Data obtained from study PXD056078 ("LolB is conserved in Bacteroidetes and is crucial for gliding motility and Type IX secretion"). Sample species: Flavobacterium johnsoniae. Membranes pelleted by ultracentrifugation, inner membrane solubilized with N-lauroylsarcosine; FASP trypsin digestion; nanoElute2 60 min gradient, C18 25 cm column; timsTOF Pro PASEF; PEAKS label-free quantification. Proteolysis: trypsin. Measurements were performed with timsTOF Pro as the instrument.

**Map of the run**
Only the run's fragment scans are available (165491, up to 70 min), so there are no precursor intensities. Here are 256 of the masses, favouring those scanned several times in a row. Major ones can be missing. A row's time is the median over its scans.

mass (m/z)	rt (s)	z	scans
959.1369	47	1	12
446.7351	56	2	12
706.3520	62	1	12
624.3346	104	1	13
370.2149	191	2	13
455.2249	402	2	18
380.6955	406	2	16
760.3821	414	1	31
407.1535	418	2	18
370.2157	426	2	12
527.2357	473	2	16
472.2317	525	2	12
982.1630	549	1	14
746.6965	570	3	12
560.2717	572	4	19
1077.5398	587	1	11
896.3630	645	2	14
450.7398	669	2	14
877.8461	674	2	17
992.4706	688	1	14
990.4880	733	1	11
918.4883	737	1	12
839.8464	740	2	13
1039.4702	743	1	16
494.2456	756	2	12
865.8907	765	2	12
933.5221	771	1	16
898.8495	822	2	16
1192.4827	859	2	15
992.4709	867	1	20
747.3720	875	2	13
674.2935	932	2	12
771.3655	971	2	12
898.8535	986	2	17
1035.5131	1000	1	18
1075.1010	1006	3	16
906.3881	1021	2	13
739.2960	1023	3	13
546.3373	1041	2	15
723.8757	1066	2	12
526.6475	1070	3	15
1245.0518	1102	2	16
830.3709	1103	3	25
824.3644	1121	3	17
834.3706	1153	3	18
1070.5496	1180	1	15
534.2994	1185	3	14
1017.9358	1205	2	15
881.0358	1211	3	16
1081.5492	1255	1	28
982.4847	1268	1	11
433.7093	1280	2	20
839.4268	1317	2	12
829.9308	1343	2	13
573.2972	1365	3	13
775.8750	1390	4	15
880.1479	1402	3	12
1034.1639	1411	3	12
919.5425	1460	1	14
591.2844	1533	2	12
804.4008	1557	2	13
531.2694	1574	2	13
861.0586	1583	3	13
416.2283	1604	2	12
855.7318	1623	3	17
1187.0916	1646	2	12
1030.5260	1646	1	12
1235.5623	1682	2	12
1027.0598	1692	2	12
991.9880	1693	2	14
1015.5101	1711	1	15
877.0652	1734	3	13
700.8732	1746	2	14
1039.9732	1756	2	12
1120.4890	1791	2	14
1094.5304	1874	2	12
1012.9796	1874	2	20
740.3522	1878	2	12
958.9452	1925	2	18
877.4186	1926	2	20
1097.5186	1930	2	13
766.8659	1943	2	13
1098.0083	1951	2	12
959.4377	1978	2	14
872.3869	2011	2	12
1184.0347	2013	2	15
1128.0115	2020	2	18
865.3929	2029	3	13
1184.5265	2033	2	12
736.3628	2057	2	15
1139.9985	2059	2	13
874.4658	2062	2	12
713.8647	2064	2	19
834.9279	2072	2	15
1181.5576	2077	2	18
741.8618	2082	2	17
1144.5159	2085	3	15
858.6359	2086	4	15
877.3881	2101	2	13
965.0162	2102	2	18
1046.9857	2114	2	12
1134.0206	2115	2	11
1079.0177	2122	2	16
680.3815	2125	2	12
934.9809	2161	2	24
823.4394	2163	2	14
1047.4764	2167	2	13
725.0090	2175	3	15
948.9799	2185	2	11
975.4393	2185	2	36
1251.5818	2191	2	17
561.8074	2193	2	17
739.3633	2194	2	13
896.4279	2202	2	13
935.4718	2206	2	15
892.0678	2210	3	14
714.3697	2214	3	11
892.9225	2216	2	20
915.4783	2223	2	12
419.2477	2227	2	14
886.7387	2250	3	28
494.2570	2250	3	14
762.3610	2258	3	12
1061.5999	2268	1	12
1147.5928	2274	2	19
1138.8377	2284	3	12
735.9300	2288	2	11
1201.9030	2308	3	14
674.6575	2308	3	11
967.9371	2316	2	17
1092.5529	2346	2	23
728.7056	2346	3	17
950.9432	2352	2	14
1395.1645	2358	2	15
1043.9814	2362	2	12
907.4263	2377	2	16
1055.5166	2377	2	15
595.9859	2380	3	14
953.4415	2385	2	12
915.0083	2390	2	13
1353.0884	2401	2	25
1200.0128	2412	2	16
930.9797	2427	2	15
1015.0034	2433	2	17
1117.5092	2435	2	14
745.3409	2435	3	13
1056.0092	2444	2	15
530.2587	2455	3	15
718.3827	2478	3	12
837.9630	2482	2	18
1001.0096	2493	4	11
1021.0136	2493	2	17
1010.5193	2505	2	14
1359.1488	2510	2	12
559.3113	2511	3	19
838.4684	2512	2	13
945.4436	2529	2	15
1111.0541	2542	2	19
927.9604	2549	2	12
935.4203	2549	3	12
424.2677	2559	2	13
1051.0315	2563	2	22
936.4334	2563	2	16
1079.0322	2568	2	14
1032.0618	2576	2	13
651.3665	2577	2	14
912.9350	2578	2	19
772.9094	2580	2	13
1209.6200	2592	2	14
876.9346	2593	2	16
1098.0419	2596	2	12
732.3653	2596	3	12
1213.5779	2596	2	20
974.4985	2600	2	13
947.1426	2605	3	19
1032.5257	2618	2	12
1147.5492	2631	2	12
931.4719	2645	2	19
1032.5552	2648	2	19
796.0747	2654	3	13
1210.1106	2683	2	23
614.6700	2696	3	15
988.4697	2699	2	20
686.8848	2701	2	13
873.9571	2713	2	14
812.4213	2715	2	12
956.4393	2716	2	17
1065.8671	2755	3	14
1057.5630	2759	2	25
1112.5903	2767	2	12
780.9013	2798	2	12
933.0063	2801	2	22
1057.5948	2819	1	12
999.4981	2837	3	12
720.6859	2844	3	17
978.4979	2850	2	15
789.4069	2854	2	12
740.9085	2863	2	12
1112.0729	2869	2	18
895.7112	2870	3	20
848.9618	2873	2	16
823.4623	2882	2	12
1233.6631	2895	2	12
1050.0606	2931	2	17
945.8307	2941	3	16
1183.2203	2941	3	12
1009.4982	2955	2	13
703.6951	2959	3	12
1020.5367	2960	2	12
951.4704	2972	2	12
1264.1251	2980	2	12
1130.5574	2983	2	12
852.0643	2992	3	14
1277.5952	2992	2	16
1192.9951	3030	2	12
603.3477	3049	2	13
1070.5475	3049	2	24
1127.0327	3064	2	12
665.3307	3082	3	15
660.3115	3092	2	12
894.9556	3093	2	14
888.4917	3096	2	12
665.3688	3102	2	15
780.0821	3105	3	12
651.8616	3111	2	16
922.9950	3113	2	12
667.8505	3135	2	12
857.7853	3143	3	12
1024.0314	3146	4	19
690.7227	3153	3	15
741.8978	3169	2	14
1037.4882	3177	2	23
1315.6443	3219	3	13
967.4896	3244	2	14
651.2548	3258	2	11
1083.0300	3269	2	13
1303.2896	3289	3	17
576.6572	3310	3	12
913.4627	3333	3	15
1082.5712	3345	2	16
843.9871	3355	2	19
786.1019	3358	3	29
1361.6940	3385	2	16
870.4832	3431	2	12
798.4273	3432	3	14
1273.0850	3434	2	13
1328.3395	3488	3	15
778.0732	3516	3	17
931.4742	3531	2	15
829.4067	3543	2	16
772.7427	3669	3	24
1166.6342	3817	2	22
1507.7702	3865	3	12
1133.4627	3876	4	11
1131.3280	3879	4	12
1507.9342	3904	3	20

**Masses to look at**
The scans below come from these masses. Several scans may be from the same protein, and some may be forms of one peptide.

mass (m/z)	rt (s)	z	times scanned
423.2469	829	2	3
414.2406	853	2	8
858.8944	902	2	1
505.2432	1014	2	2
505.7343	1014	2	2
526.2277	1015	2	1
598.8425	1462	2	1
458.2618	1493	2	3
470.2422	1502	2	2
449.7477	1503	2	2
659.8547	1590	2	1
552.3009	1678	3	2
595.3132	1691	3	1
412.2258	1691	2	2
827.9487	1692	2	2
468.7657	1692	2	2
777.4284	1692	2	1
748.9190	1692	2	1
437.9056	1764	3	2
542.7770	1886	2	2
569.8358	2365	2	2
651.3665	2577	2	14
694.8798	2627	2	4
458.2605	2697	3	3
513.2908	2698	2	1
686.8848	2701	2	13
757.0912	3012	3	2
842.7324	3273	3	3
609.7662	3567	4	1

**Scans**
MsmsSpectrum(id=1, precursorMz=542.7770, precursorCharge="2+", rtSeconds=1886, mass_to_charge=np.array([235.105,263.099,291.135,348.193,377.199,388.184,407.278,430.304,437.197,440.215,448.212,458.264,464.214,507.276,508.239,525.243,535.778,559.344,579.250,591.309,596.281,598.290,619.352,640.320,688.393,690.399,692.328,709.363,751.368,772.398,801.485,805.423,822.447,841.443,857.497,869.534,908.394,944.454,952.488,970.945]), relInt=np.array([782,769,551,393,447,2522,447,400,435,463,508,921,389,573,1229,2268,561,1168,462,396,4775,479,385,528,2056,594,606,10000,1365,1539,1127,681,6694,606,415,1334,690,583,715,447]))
Proposed peptide: DFIIAHPSAN [very strong, 99%]
Annotation: {"y3": 291.135, "y4": 388.184, "y5": 525.243, "y6": 596.281, "y7": 709.363, "y8": 822.447, "b2": 263.099, "b9": 952.488, "y6-17": 579.250, "y7-17": 692.328, "y8-17": 805.423, "a2": 235.105, "a3": 348.193}

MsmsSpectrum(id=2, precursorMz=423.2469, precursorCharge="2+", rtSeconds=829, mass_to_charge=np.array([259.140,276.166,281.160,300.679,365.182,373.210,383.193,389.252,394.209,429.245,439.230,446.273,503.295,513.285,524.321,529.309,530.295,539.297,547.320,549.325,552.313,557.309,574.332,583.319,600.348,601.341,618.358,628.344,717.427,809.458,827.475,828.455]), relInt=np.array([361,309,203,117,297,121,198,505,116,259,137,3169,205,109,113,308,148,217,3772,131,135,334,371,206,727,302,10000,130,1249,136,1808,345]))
Proposed peptide: QVATGITR [very strong, 99%]
Annotation: {"y2": 276.166, "y3": 389.252, "y4": 446.273, "y5": 547.320, "y6": 618.358, "y7": 717.427, "y2-17": 259.140, "y4-17": 429.245, "y5-18": 529.309, "y5-17": 530.295, "y6-18": 600.348, "y6-18(2+)": 300.679, "b3-18": 281.160, "b4-17": 383.193, "b5-18": 439.230, "b6-18": 552.313, "internal TGIT": 373.210}

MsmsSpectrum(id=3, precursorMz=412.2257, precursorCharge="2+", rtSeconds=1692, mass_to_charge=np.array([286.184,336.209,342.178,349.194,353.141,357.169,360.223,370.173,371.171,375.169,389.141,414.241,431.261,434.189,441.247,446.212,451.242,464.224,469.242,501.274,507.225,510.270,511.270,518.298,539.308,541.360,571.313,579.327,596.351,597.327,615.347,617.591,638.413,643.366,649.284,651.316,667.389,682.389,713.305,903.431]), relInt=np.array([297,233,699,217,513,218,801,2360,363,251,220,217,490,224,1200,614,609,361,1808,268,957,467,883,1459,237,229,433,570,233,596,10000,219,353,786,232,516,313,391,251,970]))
Proposed peptide: AHPSANVK [strong, 95%]
Annotation: {"y3": 360.223, "y4": 431.261, "y5": 518.298, "y6": 615.347, "b5": 464.224, "y4-17": 414.241, "y5-17": 501.274, "y6-18": 597.327, "b5-18": 446.212, "internal PSAN": 370.173, "internal PSANV": 469.242}

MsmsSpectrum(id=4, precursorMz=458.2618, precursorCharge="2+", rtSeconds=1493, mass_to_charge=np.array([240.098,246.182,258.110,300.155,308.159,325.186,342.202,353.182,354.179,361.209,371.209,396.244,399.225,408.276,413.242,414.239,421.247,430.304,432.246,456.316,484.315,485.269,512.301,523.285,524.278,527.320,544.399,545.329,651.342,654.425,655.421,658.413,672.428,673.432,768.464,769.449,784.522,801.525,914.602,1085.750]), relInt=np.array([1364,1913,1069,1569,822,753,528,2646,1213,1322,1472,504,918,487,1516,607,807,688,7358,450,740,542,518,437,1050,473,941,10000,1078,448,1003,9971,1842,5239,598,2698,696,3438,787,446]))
Proposed peptide: EQLIADVK [very strong, 99%]
Annotation: {"y2": 246.182, "y3": 361.209, "y4": 432.246, "y5": 545.329, "y6": 658.413, "b2": 258.110, "y4-18": 414.239, "y5-18": 527.320, "y7-18": 768.464, "y7-17": 769.449, "b2-18": 240.098, "b3-18": 353.182, "internal IAD": 300.155, "internal IADV": 399.225, "internal LIAD": 413.242}

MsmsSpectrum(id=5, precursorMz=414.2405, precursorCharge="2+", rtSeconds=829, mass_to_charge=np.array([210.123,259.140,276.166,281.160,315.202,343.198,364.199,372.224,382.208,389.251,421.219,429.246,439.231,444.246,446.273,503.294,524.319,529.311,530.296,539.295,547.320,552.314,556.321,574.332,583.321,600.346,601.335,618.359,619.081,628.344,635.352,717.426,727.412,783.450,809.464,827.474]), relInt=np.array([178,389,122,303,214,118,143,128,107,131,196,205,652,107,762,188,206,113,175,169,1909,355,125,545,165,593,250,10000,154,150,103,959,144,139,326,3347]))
Proposed peptide: none found

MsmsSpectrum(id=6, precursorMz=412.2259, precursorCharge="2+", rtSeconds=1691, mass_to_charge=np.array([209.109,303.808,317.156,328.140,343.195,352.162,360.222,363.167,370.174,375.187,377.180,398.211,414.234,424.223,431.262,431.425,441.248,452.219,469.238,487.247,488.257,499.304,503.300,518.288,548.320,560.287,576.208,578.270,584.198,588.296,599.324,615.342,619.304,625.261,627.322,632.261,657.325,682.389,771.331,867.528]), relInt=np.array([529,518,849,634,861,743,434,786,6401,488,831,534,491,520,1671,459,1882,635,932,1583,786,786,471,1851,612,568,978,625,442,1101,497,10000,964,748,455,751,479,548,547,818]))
Same precursor as scan 3 and at about the same time. Shared peaks include scan 3's y3, y4, y5 and y6.
Proposed peptide: AHPSANVK [very strong, 99%]
Annotation: {"y3": 360.222, "y4": 431.262, "y5": 518.288, "y6": 615.342, "b6": 578.270, "y3-17": 343.195, "y4-17": 414.234, "internal PSANV": 469.238}

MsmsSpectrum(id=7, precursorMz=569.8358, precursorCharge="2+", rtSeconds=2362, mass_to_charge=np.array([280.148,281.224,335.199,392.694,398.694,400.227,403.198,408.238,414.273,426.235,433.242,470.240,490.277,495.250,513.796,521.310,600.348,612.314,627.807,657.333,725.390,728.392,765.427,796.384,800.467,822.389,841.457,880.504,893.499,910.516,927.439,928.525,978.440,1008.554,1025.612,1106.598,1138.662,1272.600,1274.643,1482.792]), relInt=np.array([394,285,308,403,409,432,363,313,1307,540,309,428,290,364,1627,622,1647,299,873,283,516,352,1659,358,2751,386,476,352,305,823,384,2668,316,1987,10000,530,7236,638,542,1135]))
Proposed peptide: IPQSLWPAVK [very strong, 99%]
Annotation: {"y4": 414.273, "y5": 600.348, "y7": 800.467, "y8": 928.525, "b4": 426.235, "b6": 725.390, "b8": 893.499, "y8-18": 910.516, "y9-17": 1008.554, "b5-18": 521.310, "prec": 1138.662, "internal PQSLW": 612.314}

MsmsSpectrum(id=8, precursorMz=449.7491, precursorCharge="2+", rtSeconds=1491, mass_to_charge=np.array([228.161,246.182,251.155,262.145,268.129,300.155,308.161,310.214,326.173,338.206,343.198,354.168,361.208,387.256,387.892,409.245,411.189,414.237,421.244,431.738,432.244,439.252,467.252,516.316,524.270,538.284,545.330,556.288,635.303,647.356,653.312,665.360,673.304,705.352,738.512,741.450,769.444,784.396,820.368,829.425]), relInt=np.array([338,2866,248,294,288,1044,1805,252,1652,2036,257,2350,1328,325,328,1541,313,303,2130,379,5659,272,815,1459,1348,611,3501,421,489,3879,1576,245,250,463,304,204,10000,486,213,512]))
Compared with scan 4, the neutral mass is about 17.03 Da lighter. The peaks in common include scan 4's y2, y3, y4 and y5.
Proposed peptide: EQ[-17.0265]LIADVK [moderate, 65%]
Annotation: {"y2": 246.182, "y3": 361.208, "y4": 432.244, "y5": 545.330, "y7": 769.444, "b3": 354.168, "b4": 467.252, "b5": 538.284, "b6": 653.312, "y3-18": 343.198, "y4-18": 414.237, "b6-18": 635.303, "a3": 326.173, "a4": 439.252, "internal IAD": 300.155, "internal Q[-17.0265]LI": 338.206, "internal Q[-17.0265]LIA": 409.245}

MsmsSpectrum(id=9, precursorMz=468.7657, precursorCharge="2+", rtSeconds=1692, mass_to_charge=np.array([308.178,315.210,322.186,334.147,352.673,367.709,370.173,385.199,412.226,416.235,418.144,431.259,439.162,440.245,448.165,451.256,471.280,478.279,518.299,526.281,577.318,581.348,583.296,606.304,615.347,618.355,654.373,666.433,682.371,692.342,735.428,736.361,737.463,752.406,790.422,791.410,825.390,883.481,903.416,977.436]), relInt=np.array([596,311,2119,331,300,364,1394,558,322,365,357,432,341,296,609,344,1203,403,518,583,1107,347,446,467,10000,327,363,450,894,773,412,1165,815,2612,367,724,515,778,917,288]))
Against scan 6, this peptide measures about 113.08 Da heavier. Shared peaks include scan 6's y4, y5 and y6.
Proposed peptide: IAHPSANVK [very strong, 99%]
Annotation: {"y4": 431.259, "y5": 518.299, "y6": 615.347, "y6(2+)": 308.178, "y7": 752.406, "y8(2+)": 412.226, "b3": 322.186, "b6": 577.318, "b8": 790.422, "internal PSAN": 370.173}

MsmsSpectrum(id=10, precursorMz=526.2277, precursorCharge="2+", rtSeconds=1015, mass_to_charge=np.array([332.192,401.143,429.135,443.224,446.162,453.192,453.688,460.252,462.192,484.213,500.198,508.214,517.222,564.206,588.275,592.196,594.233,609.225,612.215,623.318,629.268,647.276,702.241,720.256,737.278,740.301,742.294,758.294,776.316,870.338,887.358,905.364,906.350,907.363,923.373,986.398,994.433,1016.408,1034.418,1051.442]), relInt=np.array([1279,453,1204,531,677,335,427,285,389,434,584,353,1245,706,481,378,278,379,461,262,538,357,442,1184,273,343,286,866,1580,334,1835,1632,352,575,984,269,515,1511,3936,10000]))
Proposed peptide: GAFEYQGQK with an aluminium ion in place of three protons (+23.958 Da); the site is not settled [strong, 90%]
Annotation: {"y3": 332.192, "y4": 460.252, "y5": 623.318, "y6": 776.316, "y7": 923.373, "y7(2+)": 462.192, "y8": 994.433, "b4": 429.135, "b5": 592.196, "b6": 720.256, "y4-17": 443.224, "y6-18": 758.294, "y7-18": 905.364, "y7-17": 906.350, "y7-18(2+)": 453.192, "y7-17(2+)": 453.688, "b6-18": 702.241, "a4": 401.143, "a5": 564.206, "prec-18(2+)": 517.222, "prec": 1051.442}

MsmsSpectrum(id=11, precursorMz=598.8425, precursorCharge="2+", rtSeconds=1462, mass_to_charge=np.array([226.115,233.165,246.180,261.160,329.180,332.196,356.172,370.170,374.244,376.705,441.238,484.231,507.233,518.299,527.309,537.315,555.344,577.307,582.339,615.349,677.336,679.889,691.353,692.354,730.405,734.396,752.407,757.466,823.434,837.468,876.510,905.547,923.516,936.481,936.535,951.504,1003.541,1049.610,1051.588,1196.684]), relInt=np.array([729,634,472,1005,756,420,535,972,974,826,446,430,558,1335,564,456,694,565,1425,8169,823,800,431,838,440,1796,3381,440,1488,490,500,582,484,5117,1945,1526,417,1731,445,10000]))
Relative to scan 9, the neutral mass is about 260.15 Da heavier. Recurring here: that scan's y5, y6 and y7. Shifted by that mass: scan 9's b3 to 582.339 (b5 here), b6 to 837.468 (b8 here).
Proposed peptide: FIIAHPSANVK [very strong, 99%]
Annotation: {"y2": 246.180, "y5": 518.299, "y6": 615.349, "y7": 752.407, "y7(2+)": 376.705, "y8": 823.434, "y9": 936.535, "y10": 1049.610, "b2": 261.160, "b3": 374.244, "b5": 582.339, "b8": 837.468, "b9": 951.504, "y7-18": 734.396, "a2": 233.165, "a9": 923.516, "prec": 1196.684, "internal PSAN": 370.170}

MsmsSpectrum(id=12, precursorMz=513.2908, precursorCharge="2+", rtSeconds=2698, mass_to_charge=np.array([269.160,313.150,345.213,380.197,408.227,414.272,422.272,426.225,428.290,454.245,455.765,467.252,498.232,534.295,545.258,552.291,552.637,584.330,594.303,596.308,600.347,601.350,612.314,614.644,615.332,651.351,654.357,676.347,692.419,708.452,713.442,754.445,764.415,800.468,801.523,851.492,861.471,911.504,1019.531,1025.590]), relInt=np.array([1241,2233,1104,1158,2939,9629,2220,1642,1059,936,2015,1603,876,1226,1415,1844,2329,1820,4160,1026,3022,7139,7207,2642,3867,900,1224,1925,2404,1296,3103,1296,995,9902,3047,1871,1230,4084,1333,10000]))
Compared with scan 7, the neutral mass is about 113.09 Da lighter. Shared peaks include scan 7's y4, y5 and y7. Moved by the same mass: that scan's b4 to 313.150 (b3 here), b6 to 612.314 (b5 here).
Proposed peptide: PQSLWPAVK [very strong, 98%]
Annotation: {"y4": 414.272, "y5": 600.347, "y6": 713.442, "y7": 800.468, "b3": 313.150, "b5": 612.314, "y8-17": 911.504, "y8-18(2+)": 455.765, "b4-18": 408.227, "b5-18": 594.303, "b8-18": 861.471, "internal WPAV": 454.245}

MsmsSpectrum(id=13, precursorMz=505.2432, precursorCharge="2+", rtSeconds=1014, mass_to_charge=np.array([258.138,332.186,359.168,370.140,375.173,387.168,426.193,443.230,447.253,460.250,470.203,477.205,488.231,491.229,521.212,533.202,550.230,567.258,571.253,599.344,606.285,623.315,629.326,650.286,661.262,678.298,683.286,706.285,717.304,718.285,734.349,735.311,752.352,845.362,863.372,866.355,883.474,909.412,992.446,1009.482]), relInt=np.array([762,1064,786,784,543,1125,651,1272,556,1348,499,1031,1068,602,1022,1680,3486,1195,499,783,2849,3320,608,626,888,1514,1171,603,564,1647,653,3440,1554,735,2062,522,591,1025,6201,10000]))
Relative to scan 10, this peptide measures about 41.97 Da lighter. The peaks in common include scan 10's y4 and y5. Shifted by that mass: scan 10's b4 to 387.168, b5 to 550.230, b6 to 678.298, y6 to 734.349.
Proposed peptide: GAFE[-18.0106]YQGQK [weak, 55%]
Annotation: {"y4": 460.250, "y5": 623.315, "y6": 734.349, "b4": 387.168, "b5": 550.230, "b6": 678.298, "b7": 735.311, "b8": 863.372, "y4-17": 443.230, "y5-17": 606.285, "y6-17(2+)": 359.168, "b6-17": 661.262, "b7-18": 717.304, "b7-17": 718.285, "b8-18": 845.362, "prec": 1009.482}

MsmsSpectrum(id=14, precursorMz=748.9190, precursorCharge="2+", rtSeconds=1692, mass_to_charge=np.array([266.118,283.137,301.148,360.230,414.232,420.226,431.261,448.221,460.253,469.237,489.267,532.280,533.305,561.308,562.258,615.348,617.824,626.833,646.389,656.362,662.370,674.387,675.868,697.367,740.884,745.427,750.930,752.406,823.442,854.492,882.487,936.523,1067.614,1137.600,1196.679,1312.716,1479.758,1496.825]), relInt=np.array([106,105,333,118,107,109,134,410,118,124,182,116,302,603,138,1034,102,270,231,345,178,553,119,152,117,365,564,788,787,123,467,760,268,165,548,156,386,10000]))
Against scan 11, this peptide measures about 300.15 Da heavier. Shared peaks include scan 11's y6, y7, y8 and y9. Shifted by that mass: scan 11's b2 to 561.308 (b5 here), b3 to 674.387 (b6 here), b5 to 882.487 (b8 here), b8 to 1137.600 (b11 here).
Proposed peptide: GKDFIIAHPSANVK [very strong, 99%]
Annotation: {"y3": 360.230, "y4": 431.261, "y6": 615.348, "y7": 752.406, "y8": 823.442, "y9": 936.523, "y11": 1196.679, "y12(2+)": 656.362, "b3": 301.148, "b4": 448.221, "b5": 561.308, "b6": 674.387, "b7": 745.427, "b8": 882.487, "b11": 1137.600, "b13(2+)": 675.868, "y4-17": 414.232, "y9-17(2+)": 460.253, "b3-18": 283.137, "b12-17(2+)": 617.824, "a4": 420.226, "a6": 646.389, "a8": 854.492, "prec": 1496.825}

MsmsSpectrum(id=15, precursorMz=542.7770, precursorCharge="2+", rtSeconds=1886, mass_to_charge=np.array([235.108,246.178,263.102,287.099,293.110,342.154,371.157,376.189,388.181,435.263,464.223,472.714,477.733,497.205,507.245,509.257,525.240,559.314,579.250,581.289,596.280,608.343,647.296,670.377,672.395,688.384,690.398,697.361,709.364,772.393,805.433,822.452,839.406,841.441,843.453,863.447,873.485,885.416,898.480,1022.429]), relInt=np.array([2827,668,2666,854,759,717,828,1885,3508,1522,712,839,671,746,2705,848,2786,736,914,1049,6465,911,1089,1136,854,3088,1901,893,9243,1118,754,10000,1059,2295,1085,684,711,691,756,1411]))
Same precursor as scan 1 and at about the same time. Recurring here: scan 1's b2, y4, y5, y6, y7 and y8.
Proposed peptide: DFIIAHPSAN [very strong, 99%]
Annotation: {"y4": 388.181, "y5": 525.240, "y6": 596.280, "y7": 709.364, "y8": 822.452, "b2": 263.102, "b3": 376.189, "b6": 697.361, "y4-17": 371.157, "y6-17": 579.250, "y8-17": 805.433, "b8-18": 863.447, "a2": 235.108}

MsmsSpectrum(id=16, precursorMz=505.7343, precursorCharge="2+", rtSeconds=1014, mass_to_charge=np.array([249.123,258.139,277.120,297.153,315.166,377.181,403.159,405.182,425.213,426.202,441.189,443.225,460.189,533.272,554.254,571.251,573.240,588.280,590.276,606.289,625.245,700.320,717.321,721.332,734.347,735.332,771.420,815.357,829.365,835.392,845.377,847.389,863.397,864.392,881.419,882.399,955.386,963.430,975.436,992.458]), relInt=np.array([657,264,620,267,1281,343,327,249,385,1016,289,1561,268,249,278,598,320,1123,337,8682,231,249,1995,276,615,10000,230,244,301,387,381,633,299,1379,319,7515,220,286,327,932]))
Proposed peptide: GAFEYQGQ[-17.0265]K [moderate, 70%]
Annotation: {"y3": 315.166, "y4": 443.225, "y5": 606.289, "y6": 735.332, "y7": 882.399, "y4-18": 425.213, "y4-17": 426.202, "y6-18": 717.321, "y7-18": 864.392, "internal FE-28": 249.123, "internal FE": 277.120}

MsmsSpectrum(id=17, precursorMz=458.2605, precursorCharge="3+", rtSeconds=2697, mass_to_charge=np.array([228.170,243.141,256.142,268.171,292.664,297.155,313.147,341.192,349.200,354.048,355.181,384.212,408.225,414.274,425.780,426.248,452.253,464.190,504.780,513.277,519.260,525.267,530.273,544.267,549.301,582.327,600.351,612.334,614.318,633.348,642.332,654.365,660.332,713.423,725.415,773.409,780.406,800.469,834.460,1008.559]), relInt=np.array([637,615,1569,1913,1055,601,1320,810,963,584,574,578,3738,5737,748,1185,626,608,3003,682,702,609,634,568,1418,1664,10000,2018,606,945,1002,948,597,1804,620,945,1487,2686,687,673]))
Relative to scan 7, the neutral mass is about 234.10 Da heavier. Recurring here: scan 7's y4, y5 and y7. Shifted by that mass: scan 7's b4 to 660.332 (b6 here).
Proposed peptide: AYIPQSLWPAVK [strong, 90%]
Annotation: {"y4": 414.274, "y5": 600.351, "y6": 713.423, "y7": 800.469, "b6": 660.332, "b7": 773.409, "y2-18": 228.170, "y9-17": 1008.559, "y9-17(2+)": 504.780, "b6-18": 642.332, "prec-18(3+)": 452.253}

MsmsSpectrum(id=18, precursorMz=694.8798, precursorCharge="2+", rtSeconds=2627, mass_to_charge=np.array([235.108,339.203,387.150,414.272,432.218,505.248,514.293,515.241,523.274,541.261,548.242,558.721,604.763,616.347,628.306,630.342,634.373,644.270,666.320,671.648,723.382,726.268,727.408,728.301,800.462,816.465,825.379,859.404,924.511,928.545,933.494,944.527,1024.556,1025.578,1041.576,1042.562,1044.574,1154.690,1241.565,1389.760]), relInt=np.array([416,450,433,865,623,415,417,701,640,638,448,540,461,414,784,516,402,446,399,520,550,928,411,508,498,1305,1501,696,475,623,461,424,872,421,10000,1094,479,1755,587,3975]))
Compared with scan 17, the neutral mass is about 15.99 Da heavier. Recurring here: scan 17's y4. Shifted by that mass: scan 17's y5 to 616.347, y7 to 816.465.
Proposed peptide: AYIPQSLW[+15.9949]PAVK [moderate, 75%]
Annotation: {"y4": 414.272, "y5": 616.347, "y7": 816.465, "y8": 944.527, "y9": 1041.576, "b2": 235.108, "y9-17": 1024.556, "internal IPQ": 339.203, "internal PQSLW[+15.9949]": 628.306}

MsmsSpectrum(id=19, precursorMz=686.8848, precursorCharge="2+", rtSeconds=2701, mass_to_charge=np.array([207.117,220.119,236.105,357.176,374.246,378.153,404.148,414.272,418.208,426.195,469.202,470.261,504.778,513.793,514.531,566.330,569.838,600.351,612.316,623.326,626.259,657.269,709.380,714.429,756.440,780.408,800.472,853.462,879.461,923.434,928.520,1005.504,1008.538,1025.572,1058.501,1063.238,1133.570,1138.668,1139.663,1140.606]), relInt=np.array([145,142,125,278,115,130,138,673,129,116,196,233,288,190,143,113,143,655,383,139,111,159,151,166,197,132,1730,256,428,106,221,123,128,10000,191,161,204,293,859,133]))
Same neutral mass as scan 17, in a different charge state and at about the same time. Recurring here: scan 17's y4, y5 and y7.
Proposed peptide: AYIPQSLWPAVK [very strong, 99%]
Annotation: {"y4": 414.272, "y5": 600.351, "y7": 800.472, "y8": 928.520, "y9": 1025.572, "y10": 1138.668, "y10(2+)": 569.838, "y9-17": 1008.538, "y9-17(2+)": 504.778, "internal PQSLW": 612.316}

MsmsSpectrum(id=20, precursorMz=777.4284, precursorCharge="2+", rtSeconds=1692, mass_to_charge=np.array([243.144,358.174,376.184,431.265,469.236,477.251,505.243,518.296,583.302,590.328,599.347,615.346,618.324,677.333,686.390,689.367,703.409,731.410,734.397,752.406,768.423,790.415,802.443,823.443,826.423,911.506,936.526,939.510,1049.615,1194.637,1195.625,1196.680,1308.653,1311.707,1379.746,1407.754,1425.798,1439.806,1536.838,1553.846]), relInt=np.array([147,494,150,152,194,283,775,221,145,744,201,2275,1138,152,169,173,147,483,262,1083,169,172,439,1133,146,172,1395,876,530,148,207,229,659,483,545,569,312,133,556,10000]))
Against scan 14, this peptide measures about 57.02 Da heavier. The peaks in common include that scan's y4, y6, y7, y8, y9 and y11. Moved by the same mass: that scan's b3 to 358.174 (b4 here), b4 to 505.243 (b5 here), b5 to 618.324 (b6 here), b6 to 731.410 (b7 here), b7 to 802.443 (b8 here).
Proposed peptide: GGKDFIIAHPSANVK [very strong, 99%]
Annotation: {"y4": 431.265, "y5": 518.296, "y6": 615.346, "y7": 752.406, "y8": 823.443, "y9": 936.526, "y10": 1049.615, "y11": 1196.680, "y12": 1311.707, "y13": 1439.806, "b3": 243.144, "b4": 358.174, "b5": 505.243, "b6": 618.324, "b7": 731.410, "b8": 802.443, "b9": 939.510, "b12": 1194.637, "b13": 1308.653, "b14": 1407.754, "y7-18": 734.397, "y11-17(2+)": 590.328, "a9": 911.506, "a14": 1379.746, "prec-18(2+)": 768.423, "prec": 1553.846}

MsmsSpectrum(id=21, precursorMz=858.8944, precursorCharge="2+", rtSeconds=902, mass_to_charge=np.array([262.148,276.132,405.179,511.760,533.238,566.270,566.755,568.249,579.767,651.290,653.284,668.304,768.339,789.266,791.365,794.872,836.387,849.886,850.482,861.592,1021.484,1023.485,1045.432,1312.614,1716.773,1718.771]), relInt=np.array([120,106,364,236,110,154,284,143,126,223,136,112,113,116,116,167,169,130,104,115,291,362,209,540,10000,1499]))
Proposed peptide: GAFEYQGQK[+57.0215]C[+57.0215]SAASR [moderate, 70%]
Annotation: {"y2": 262.148, "y6": 651.290, "y9": 1021.484, "y11": 1312.614, "y13(2+)": 794.872, "b3": 276.132, "b4": 405.179, "b5": 568.249, "y10-18(2+)": 566.270, "y10-17(2+)": 566.755, "prec-18(2+)": 849.886, "prec": 1716.773}

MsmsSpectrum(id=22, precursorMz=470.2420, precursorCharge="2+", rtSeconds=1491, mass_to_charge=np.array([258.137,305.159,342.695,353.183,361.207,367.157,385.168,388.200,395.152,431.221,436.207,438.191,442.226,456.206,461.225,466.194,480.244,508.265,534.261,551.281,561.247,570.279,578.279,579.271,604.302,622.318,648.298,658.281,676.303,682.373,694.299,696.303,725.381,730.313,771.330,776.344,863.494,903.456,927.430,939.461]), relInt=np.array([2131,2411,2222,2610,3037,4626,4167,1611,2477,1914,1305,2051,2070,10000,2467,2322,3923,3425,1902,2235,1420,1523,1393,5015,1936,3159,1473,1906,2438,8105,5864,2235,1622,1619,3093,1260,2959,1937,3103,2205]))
Compared with scan 4, the neutral mass is about 23.96 Da heavier. Shifted by that mass: scan 4's y3 to 385.168, y4 to 456.206, y6 to 682.373.
Proposed peptide: EQLIADVK with an aluminium ion in place of three protons (+23.958 Da); the site is not settled [strong, 90%]
Annotation: {"y3": 385.168, "y4": 456.206, "y6": 682.373, "b6": 694.299, "y3-18": 367.157, "y4-18": 438.191, "y5-18": 551.281, "b3-18": 353.183, "b7-17": 776.344}

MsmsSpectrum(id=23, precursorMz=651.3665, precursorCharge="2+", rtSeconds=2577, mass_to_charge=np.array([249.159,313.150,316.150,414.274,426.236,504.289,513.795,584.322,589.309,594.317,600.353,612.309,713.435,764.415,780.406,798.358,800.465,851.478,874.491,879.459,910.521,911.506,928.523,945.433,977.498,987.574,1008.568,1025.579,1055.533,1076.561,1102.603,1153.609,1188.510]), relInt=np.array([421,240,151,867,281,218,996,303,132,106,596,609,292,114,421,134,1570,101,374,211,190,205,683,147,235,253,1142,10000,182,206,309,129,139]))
Relative to scan 19, the neutral mass is about 71.04 Da lighter. The peaks in common include that scan's y4, y5, y7, y8 and y9.
Proposed peptide: YIPQSLWPAVK [very strong, 99%]
Annotation: {"y4": 414.274, "y5": 600.353, "y6": 713.435, "y7": 800.465, "y8": 928.523, "y9": 1025.579, "b5": 589.309, "y8-18": 910.521, "y8-17": 911.506, "y9-17": 1008.568, "y9-18(2+)": 504.289, "a2": 249.159, "internal PQS": 313.150, "internal IPQS": 426.236}

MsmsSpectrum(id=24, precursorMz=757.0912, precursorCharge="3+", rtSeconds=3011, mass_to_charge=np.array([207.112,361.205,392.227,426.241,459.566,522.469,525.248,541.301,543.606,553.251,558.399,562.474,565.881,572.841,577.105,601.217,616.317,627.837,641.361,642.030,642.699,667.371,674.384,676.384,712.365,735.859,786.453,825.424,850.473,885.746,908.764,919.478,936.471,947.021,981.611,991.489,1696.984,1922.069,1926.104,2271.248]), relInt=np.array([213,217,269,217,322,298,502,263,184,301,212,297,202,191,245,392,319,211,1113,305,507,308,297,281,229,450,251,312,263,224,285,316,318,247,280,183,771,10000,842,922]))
Proposed peptide: AYIPQSLWPAVKEQLIADVK [weak, 60%]
Annotation: {"y3": 361.205, "y15": 1696.984, "y17": 1922.069, "y17(3+)": 641.361, "a2": 207.112}

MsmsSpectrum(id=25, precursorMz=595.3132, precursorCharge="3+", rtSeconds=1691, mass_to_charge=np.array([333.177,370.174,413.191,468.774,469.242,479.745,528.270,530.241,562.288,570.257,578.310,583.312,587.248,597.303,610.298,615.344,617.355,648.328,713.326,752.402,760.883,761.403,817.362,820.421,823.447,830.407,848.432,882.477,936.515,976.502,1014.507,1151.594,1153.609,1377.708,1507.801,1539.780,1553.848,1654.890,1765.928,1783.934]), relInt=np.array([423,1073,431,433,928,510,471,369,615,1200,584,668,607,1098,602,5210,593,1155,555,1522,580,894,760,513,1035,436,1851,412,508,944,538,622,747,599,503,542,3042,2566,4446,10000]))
Relative to scan 20, this peptide measures about 230.08 Da heavier. Recurring here: that scan's y6, y7, y8 and y9.
Proposed peptide: ETGGKDFIIAHPSANVK [strong, 90%]
Annotation: {"y6": 615.344, "y7": 752.402, "y8": 823.447, "y9": 936.515, "y9(2+)": 468.774, "y15": 1553.848, "y16": 1654.890, "b6-18": 570.257, "b8-18": 830.407, "b10-18": 1014.507, "b11-18": 1151.594, "b15-18(2+)": 760.883, "prec": 1783.934, "internal PSAN": 370.174, "internal PSANV": 469.242}

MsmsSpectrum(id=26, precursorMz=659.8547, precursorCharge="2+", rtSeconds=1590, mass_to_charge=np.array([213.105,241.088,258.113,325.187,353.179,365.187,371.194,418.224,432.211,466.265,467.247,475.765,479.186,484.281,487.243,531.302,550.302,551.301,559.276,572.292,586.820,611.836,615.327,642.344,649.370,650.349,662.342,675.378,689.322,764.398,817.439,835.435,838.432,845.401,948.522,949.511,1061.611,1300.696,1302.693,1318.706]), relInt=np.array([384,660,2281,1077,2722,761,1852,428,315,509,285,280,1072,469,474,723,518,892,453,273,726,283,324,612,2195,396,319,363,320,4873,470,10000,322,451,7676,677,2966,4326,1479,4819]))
Compared with scan 4, this peptide measures about 403.19 Da heavier. Recurring here: that scan's b2. Shifted by that mass: scan 4's y2 to 649.370 (y5 here), y3 to 764.398 (y6 here), y4 to 835.435 (y7 here), y5 to 948.522 (y8 here), y6 to 1061.611 (y9 here).
Proposed peptide: EQLIADVK[+57.0215]SMK [moderate, 75%]
Annotation: {"y3": 365.187, "y4": 550.302, "y5": 649.370, "y5(2+)": 325.187, "y6": 764.398, "y7": 835.435, "y7(2+)": 418.224, "y8": 948.522, "y9": 1061.611, "y9(2+)": 531.302, "b2": 258.113, "b3": 371.194, "b4": 484.281, "y7-18": 817.439, "y10-17(2+)": 586.820, "b3-18": 353.179, "b4-18": 466.265, "b4-17": 467.247, "prec": 1318.706}

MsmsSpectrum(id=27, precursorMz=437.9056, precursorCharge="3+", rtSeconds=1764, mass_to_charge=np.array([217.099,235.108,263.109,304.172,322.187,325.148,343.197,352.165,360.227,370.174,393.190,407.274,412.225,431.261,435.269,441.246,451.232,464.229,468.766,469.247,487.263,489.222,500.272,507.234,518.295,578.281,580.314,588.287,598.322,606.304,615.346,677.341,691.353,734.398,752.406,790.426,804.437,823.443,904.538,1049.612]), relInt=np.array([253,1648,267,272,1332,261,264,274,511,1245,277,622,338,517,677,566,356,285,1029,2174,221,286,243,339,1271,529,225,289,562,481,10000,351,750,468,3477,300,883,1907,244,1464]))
Against scan 11, this peptide measures about 115.02 Da heavier. Recurring here: that scan's y5, y6, y7, y8 and y10.
Proposed peptide: DFIIAHPSANVK [very strong, 99%]
Annotation: {"y3": 360.227, "y4": 431.261, "y5": 518.295, "y6": 615.346, "y7": 752.406, "y8": 823.443, "y8(2+)": 412.225, "y9(2+)": 468.766, "y10": 1049.612, "y3-17": 343.197, "y6-17": 598.322, "y7-18": 734.398, "a2": 235.108, "internal IAH": 322.187, "internal PSAN": 370.174, "internal AHPS": 393.190, "internal IIAH": 435.269}

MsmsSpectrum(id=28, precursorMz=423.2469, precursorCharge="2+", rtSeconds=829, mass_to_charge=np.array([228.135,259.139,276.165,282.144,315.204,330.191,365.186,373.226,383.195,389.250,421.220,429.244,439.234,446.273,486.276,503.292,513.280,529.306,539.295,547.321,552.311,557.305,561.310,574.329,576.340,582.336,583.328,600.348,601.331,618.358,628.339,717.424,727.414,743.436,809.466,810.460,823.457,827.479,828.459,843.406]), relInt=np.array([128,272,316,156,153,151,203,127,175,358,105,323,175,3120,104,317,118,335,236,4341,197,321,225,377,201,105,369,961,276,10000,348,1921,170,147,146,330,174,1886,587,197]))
The same precursor as scan 2 and at about the same time. Recurring here: scan 2's y2, y3, y4, y5, y6 and y7.
Proposed peptide: QVATGITR [very strong, 99%]
Annotation: {"y2": 276.165, "y3": 389.250, "y4": 446.273, "y5": 547.321, "y6": 618.358, "y7": 717.424, "b2": 228.135, "y2-17": 259.139, "y4-17": 429.244, "y5-18": 529.306, "y6-18": 600.348, "y6-17": 601.331, "b3-17": 282.144, "b4-17": 383.195, "b5-18": 439.234, "b6-18": 552.311}

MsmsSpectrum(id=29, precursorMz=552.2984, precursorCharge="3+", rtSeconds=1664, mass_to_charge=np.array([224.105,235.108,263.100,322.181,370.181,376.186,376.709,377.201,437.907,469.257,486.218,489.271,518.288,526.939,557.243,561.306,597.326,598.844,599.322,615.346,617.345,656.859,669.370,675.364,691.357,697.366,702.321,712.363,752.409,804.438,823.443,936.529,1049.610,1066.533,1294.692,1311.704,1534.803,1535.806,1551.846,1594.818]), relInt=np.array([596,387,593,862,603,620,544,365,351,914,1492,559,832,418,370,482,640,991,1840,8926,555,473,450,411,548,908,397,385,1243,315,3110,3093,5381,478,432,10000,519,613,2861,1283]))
Against scan 20, this peptide measures about 101.03 Da heavier. The peaks in common include scan 20's y5, y6, y7, y8, y9, y10 and y12.
Proposed peptide: TGGKDFIIAHPSANVK [very strong, 99%]
Annotation: {"y5": 518.288, "y6": 615.346, "y7": 752.409, "y7(2+)": 376.709, "y8": 823.443, "y9": 936.529, "y10": 1049.610, "y11(2+)": 598.844, "y12": 1311.704, "y12-17": 1294.692, "internal DFI": 376.186, "internal DFII": 489.271}

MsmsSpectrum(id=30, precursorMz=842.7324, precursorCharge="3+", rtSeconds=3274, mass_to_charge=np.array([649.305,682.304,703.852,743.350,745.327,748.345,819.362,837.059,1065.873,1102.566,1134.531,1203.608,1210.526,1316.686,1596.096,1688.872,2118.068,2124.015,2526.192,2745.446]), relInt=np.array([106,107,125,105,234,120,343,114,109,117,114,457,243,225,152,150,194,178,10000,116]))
Proposed peptide: KMGSPEDFGNFITAVIHEGSFDK [strong, 90%]
Annotation: {"y6": 682.304, "y7": 819.362, "y10": 1102.566, "y11": 1203.608, "y12": 1316.686, "b7": 745.327, "b11": 1210.526, "b14(2+)": 748.345, "prec-17(3+)": 837.059, "prec": 2526.192}

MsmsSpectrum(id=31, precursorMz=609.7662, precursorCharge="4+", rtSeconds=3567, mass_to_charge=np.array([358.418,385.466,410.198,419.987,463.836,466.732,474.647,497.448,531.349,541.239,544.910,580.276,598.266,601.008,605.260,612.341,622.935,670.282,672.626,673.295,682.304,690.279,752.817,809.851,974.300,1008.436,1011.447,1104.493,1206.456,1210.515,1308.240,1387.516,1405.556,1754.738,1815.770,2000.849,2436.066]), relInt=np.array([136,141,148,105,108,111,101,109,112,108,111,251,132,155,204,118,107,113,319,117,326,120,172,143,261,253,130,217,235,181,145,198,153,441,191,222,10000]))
Proposed peptide: none found

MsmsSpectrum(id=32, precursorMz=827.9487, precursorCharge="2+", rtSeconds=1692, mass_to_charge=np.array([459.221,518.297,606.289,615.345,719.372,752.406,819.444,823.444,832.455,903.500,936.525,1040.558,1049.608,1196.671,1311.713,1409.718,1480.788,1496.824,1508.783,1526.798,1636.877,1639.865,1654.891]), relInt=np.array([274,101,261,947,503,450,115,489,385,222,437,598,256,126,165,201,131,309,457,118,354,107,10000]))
The same neutral mass as scan 29, in a different charge state and at about the same time. The peaks in common include that scan's y5, y6, y7, y8, y9, y10 and y12.
Proposed peptide: TGGKDFIIAHPSANVK [very strong, 99%]
Annotation: {"y5": 518.297, "y6": 615.345, "y7": 752.406, "y8": 823.444, "y9": 936.525, "y10": 1049.608, "y11": 1196.671, "y12": 1311.713, "y14": 1496.824, "b5": 459.221, "b6": 606.289, "b7": 719.372, "b8": 832.455, "b9": 903.500, "b10": 1040.558, "b14": 1409.718, "b15": 1508.783, "a15": 1480.788, "prec-17(2+)": 819.444, "prec": 1654.891}

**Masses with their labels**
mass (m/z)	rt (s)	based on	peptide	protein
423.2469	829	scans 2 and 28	QVATGITR	L-glutamate gamma-semialdehyde dehydrogenase (A0A1M5FX64)
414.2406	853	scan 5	unknown	-
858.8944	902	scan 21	GAFEYQGQK[+57.0215]C[+57.0215]SAASR (uncertain)	L-glutamate gamma-semialdehyde dehydrogenase (A0A1M5FX64), if the peptide is right
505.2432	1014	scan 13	GAFE[-18.0106]YQGQK (uncertain)	L-glutamate gamma-semialdehyde dehydrogenase (A0A1M5FX64), if the peptide is right
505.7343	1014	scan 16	GAFEYQGQ[-17.0265]K (uncertain)	L-glutamate gamma-semialdehyde dehydrogenase (A0A1M5FX64), if the peptide is right
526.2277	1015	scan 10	GAFEYQGQK, carrying an aluminium ion in place of three protons (+23.958 Da) at an undetermined site	L-glutamate gamma-semialdehyde dehydrogenase (A0A1M5FX64)
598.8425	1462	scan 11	FIIAHPSANVK	L-glutamate gamma-semialdehyde dehydrogenase (A0A1M5FX64)
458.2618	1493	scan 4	EQLIADVK	L-glutamate gamma-semialdehyde dehydrogenase (A0A1M5FX64)
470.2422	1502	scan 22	EQLIADVK + an aluminium ion in place of three protons (+23.958 Da) (site open)	L-glutamate gamma-semialdehyde dehydrogenase (A0A1M5FX64)
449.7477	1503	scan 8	EQ[-17.0265]LIADVK (uncertain)	L-glutamate gamma-semialdehyde dehydrogenase (A0A1M5FX64), if the peptide is right
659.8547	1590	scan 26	EQLIADVK[+57.0215]SMK (uncertain)	L-glutamate gamma-semialdehyde dehydrogenase (A0A1M5FX64), if the peptide is right
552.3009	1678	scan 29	TGGKDFIIAHPSANVK	L-glutamate gamma-semialdehyde dehydrogenase (A0A1M5FX64)
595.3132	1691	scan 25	ETGGKDFIIAHPSANVK	L-glutamate gamma-semialdehyde dehydrogenase (A0A1M5FX64)
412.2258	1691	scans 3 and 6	AHPSANVK	L-glutamate gamma-semialdehyde dehydrogenase (A0A1M5FX64)
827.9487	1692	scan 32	TGGKDFIIAHPSANVK	L-glutamate gamma-semialdehyde dehydrogenase (A0A1M5FX64)
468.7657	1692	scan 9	IAHPSANVK	L-glutamate gamma-semialdehyde dehydrogenase (A0A1M5FX64)
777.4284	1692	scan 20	GGKDFIIAHPSANVK	L-glutamate gamma-semialdehyde dehydrogenase (A0A1M5FX64)
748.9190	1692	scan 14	GKDFIIAHPSANVK	L-glutamate gamma-semialdehyde dehydrogenase (A0A1M5FX64)
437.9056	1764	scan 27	DFIIAHPSANVK	L-glutamate gamma-semialdehyde dehydrogenase (A0A1M5FX64)
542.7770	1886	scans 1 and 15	DFIIAHPSAN	L-glutamate gamma-semialdehyde dehydrogenase (A0A1M5FX64)
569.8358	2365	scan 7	IPQSLWPAVK	L-glutamate gamma-semialdehyde dehydrogenase (A0A1M5FX64)
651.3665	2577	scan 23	YIPQSLWPAVK	L-glutamate gamma-semialdehyde dehydrogenase (A0A1M5FX64)
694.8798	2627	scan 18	AYIPQSLW[+15.9949]PAVK (uncertain)	L-glutamate gamma-semialdehyde dehydrogenase (A0A1M5FX64), if the peptide is right
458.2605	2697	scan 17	AYIPQSLWPAVK	L-glutamate gamma-semialdehyde dehydrogenase (A0A1M5FX64)
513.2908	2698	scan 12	PQSLWPAVK	L-glutamate gamma-semialdehyde dehydrogenase (A0A1M5FX64)
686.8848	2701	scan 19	AYIPQSLWPAVK	L-glutamate gamma-semialdehyde dehydrogenase (A0A1M5FX64)
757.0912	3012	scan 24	AYIPQSLWPAVKEQLIADVK (uncertain)	L-glutamate gamma-semialdehyde dehydrogenase (A0A1M5FX64), if the peptide is right
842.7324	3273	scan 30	KMGSPEDFGNFITAVIHEGSFDK	L-glutamate gamma-semialdehyde dehydrogenase (A0A1M5FX64)
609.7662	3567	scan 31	unknown	-

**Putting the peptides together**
- Scans 1, 2, 3, 4, 6, 7, 9, 10, 11, 12, 14, 15, 17, 19, 20, 22, 23, 25, 27, 28, 29, 30 and 32: 17 peptides of L-glutamate gamma-semialdehyde dehydrogenase (SAMN05444388_101152, A0A1M5FX64). These scans cover residues 293-326, 333-352 and 355-377 of its 541 residues. Scans 8, 13, 16, 18, 21, 24 and 26 may belong here too.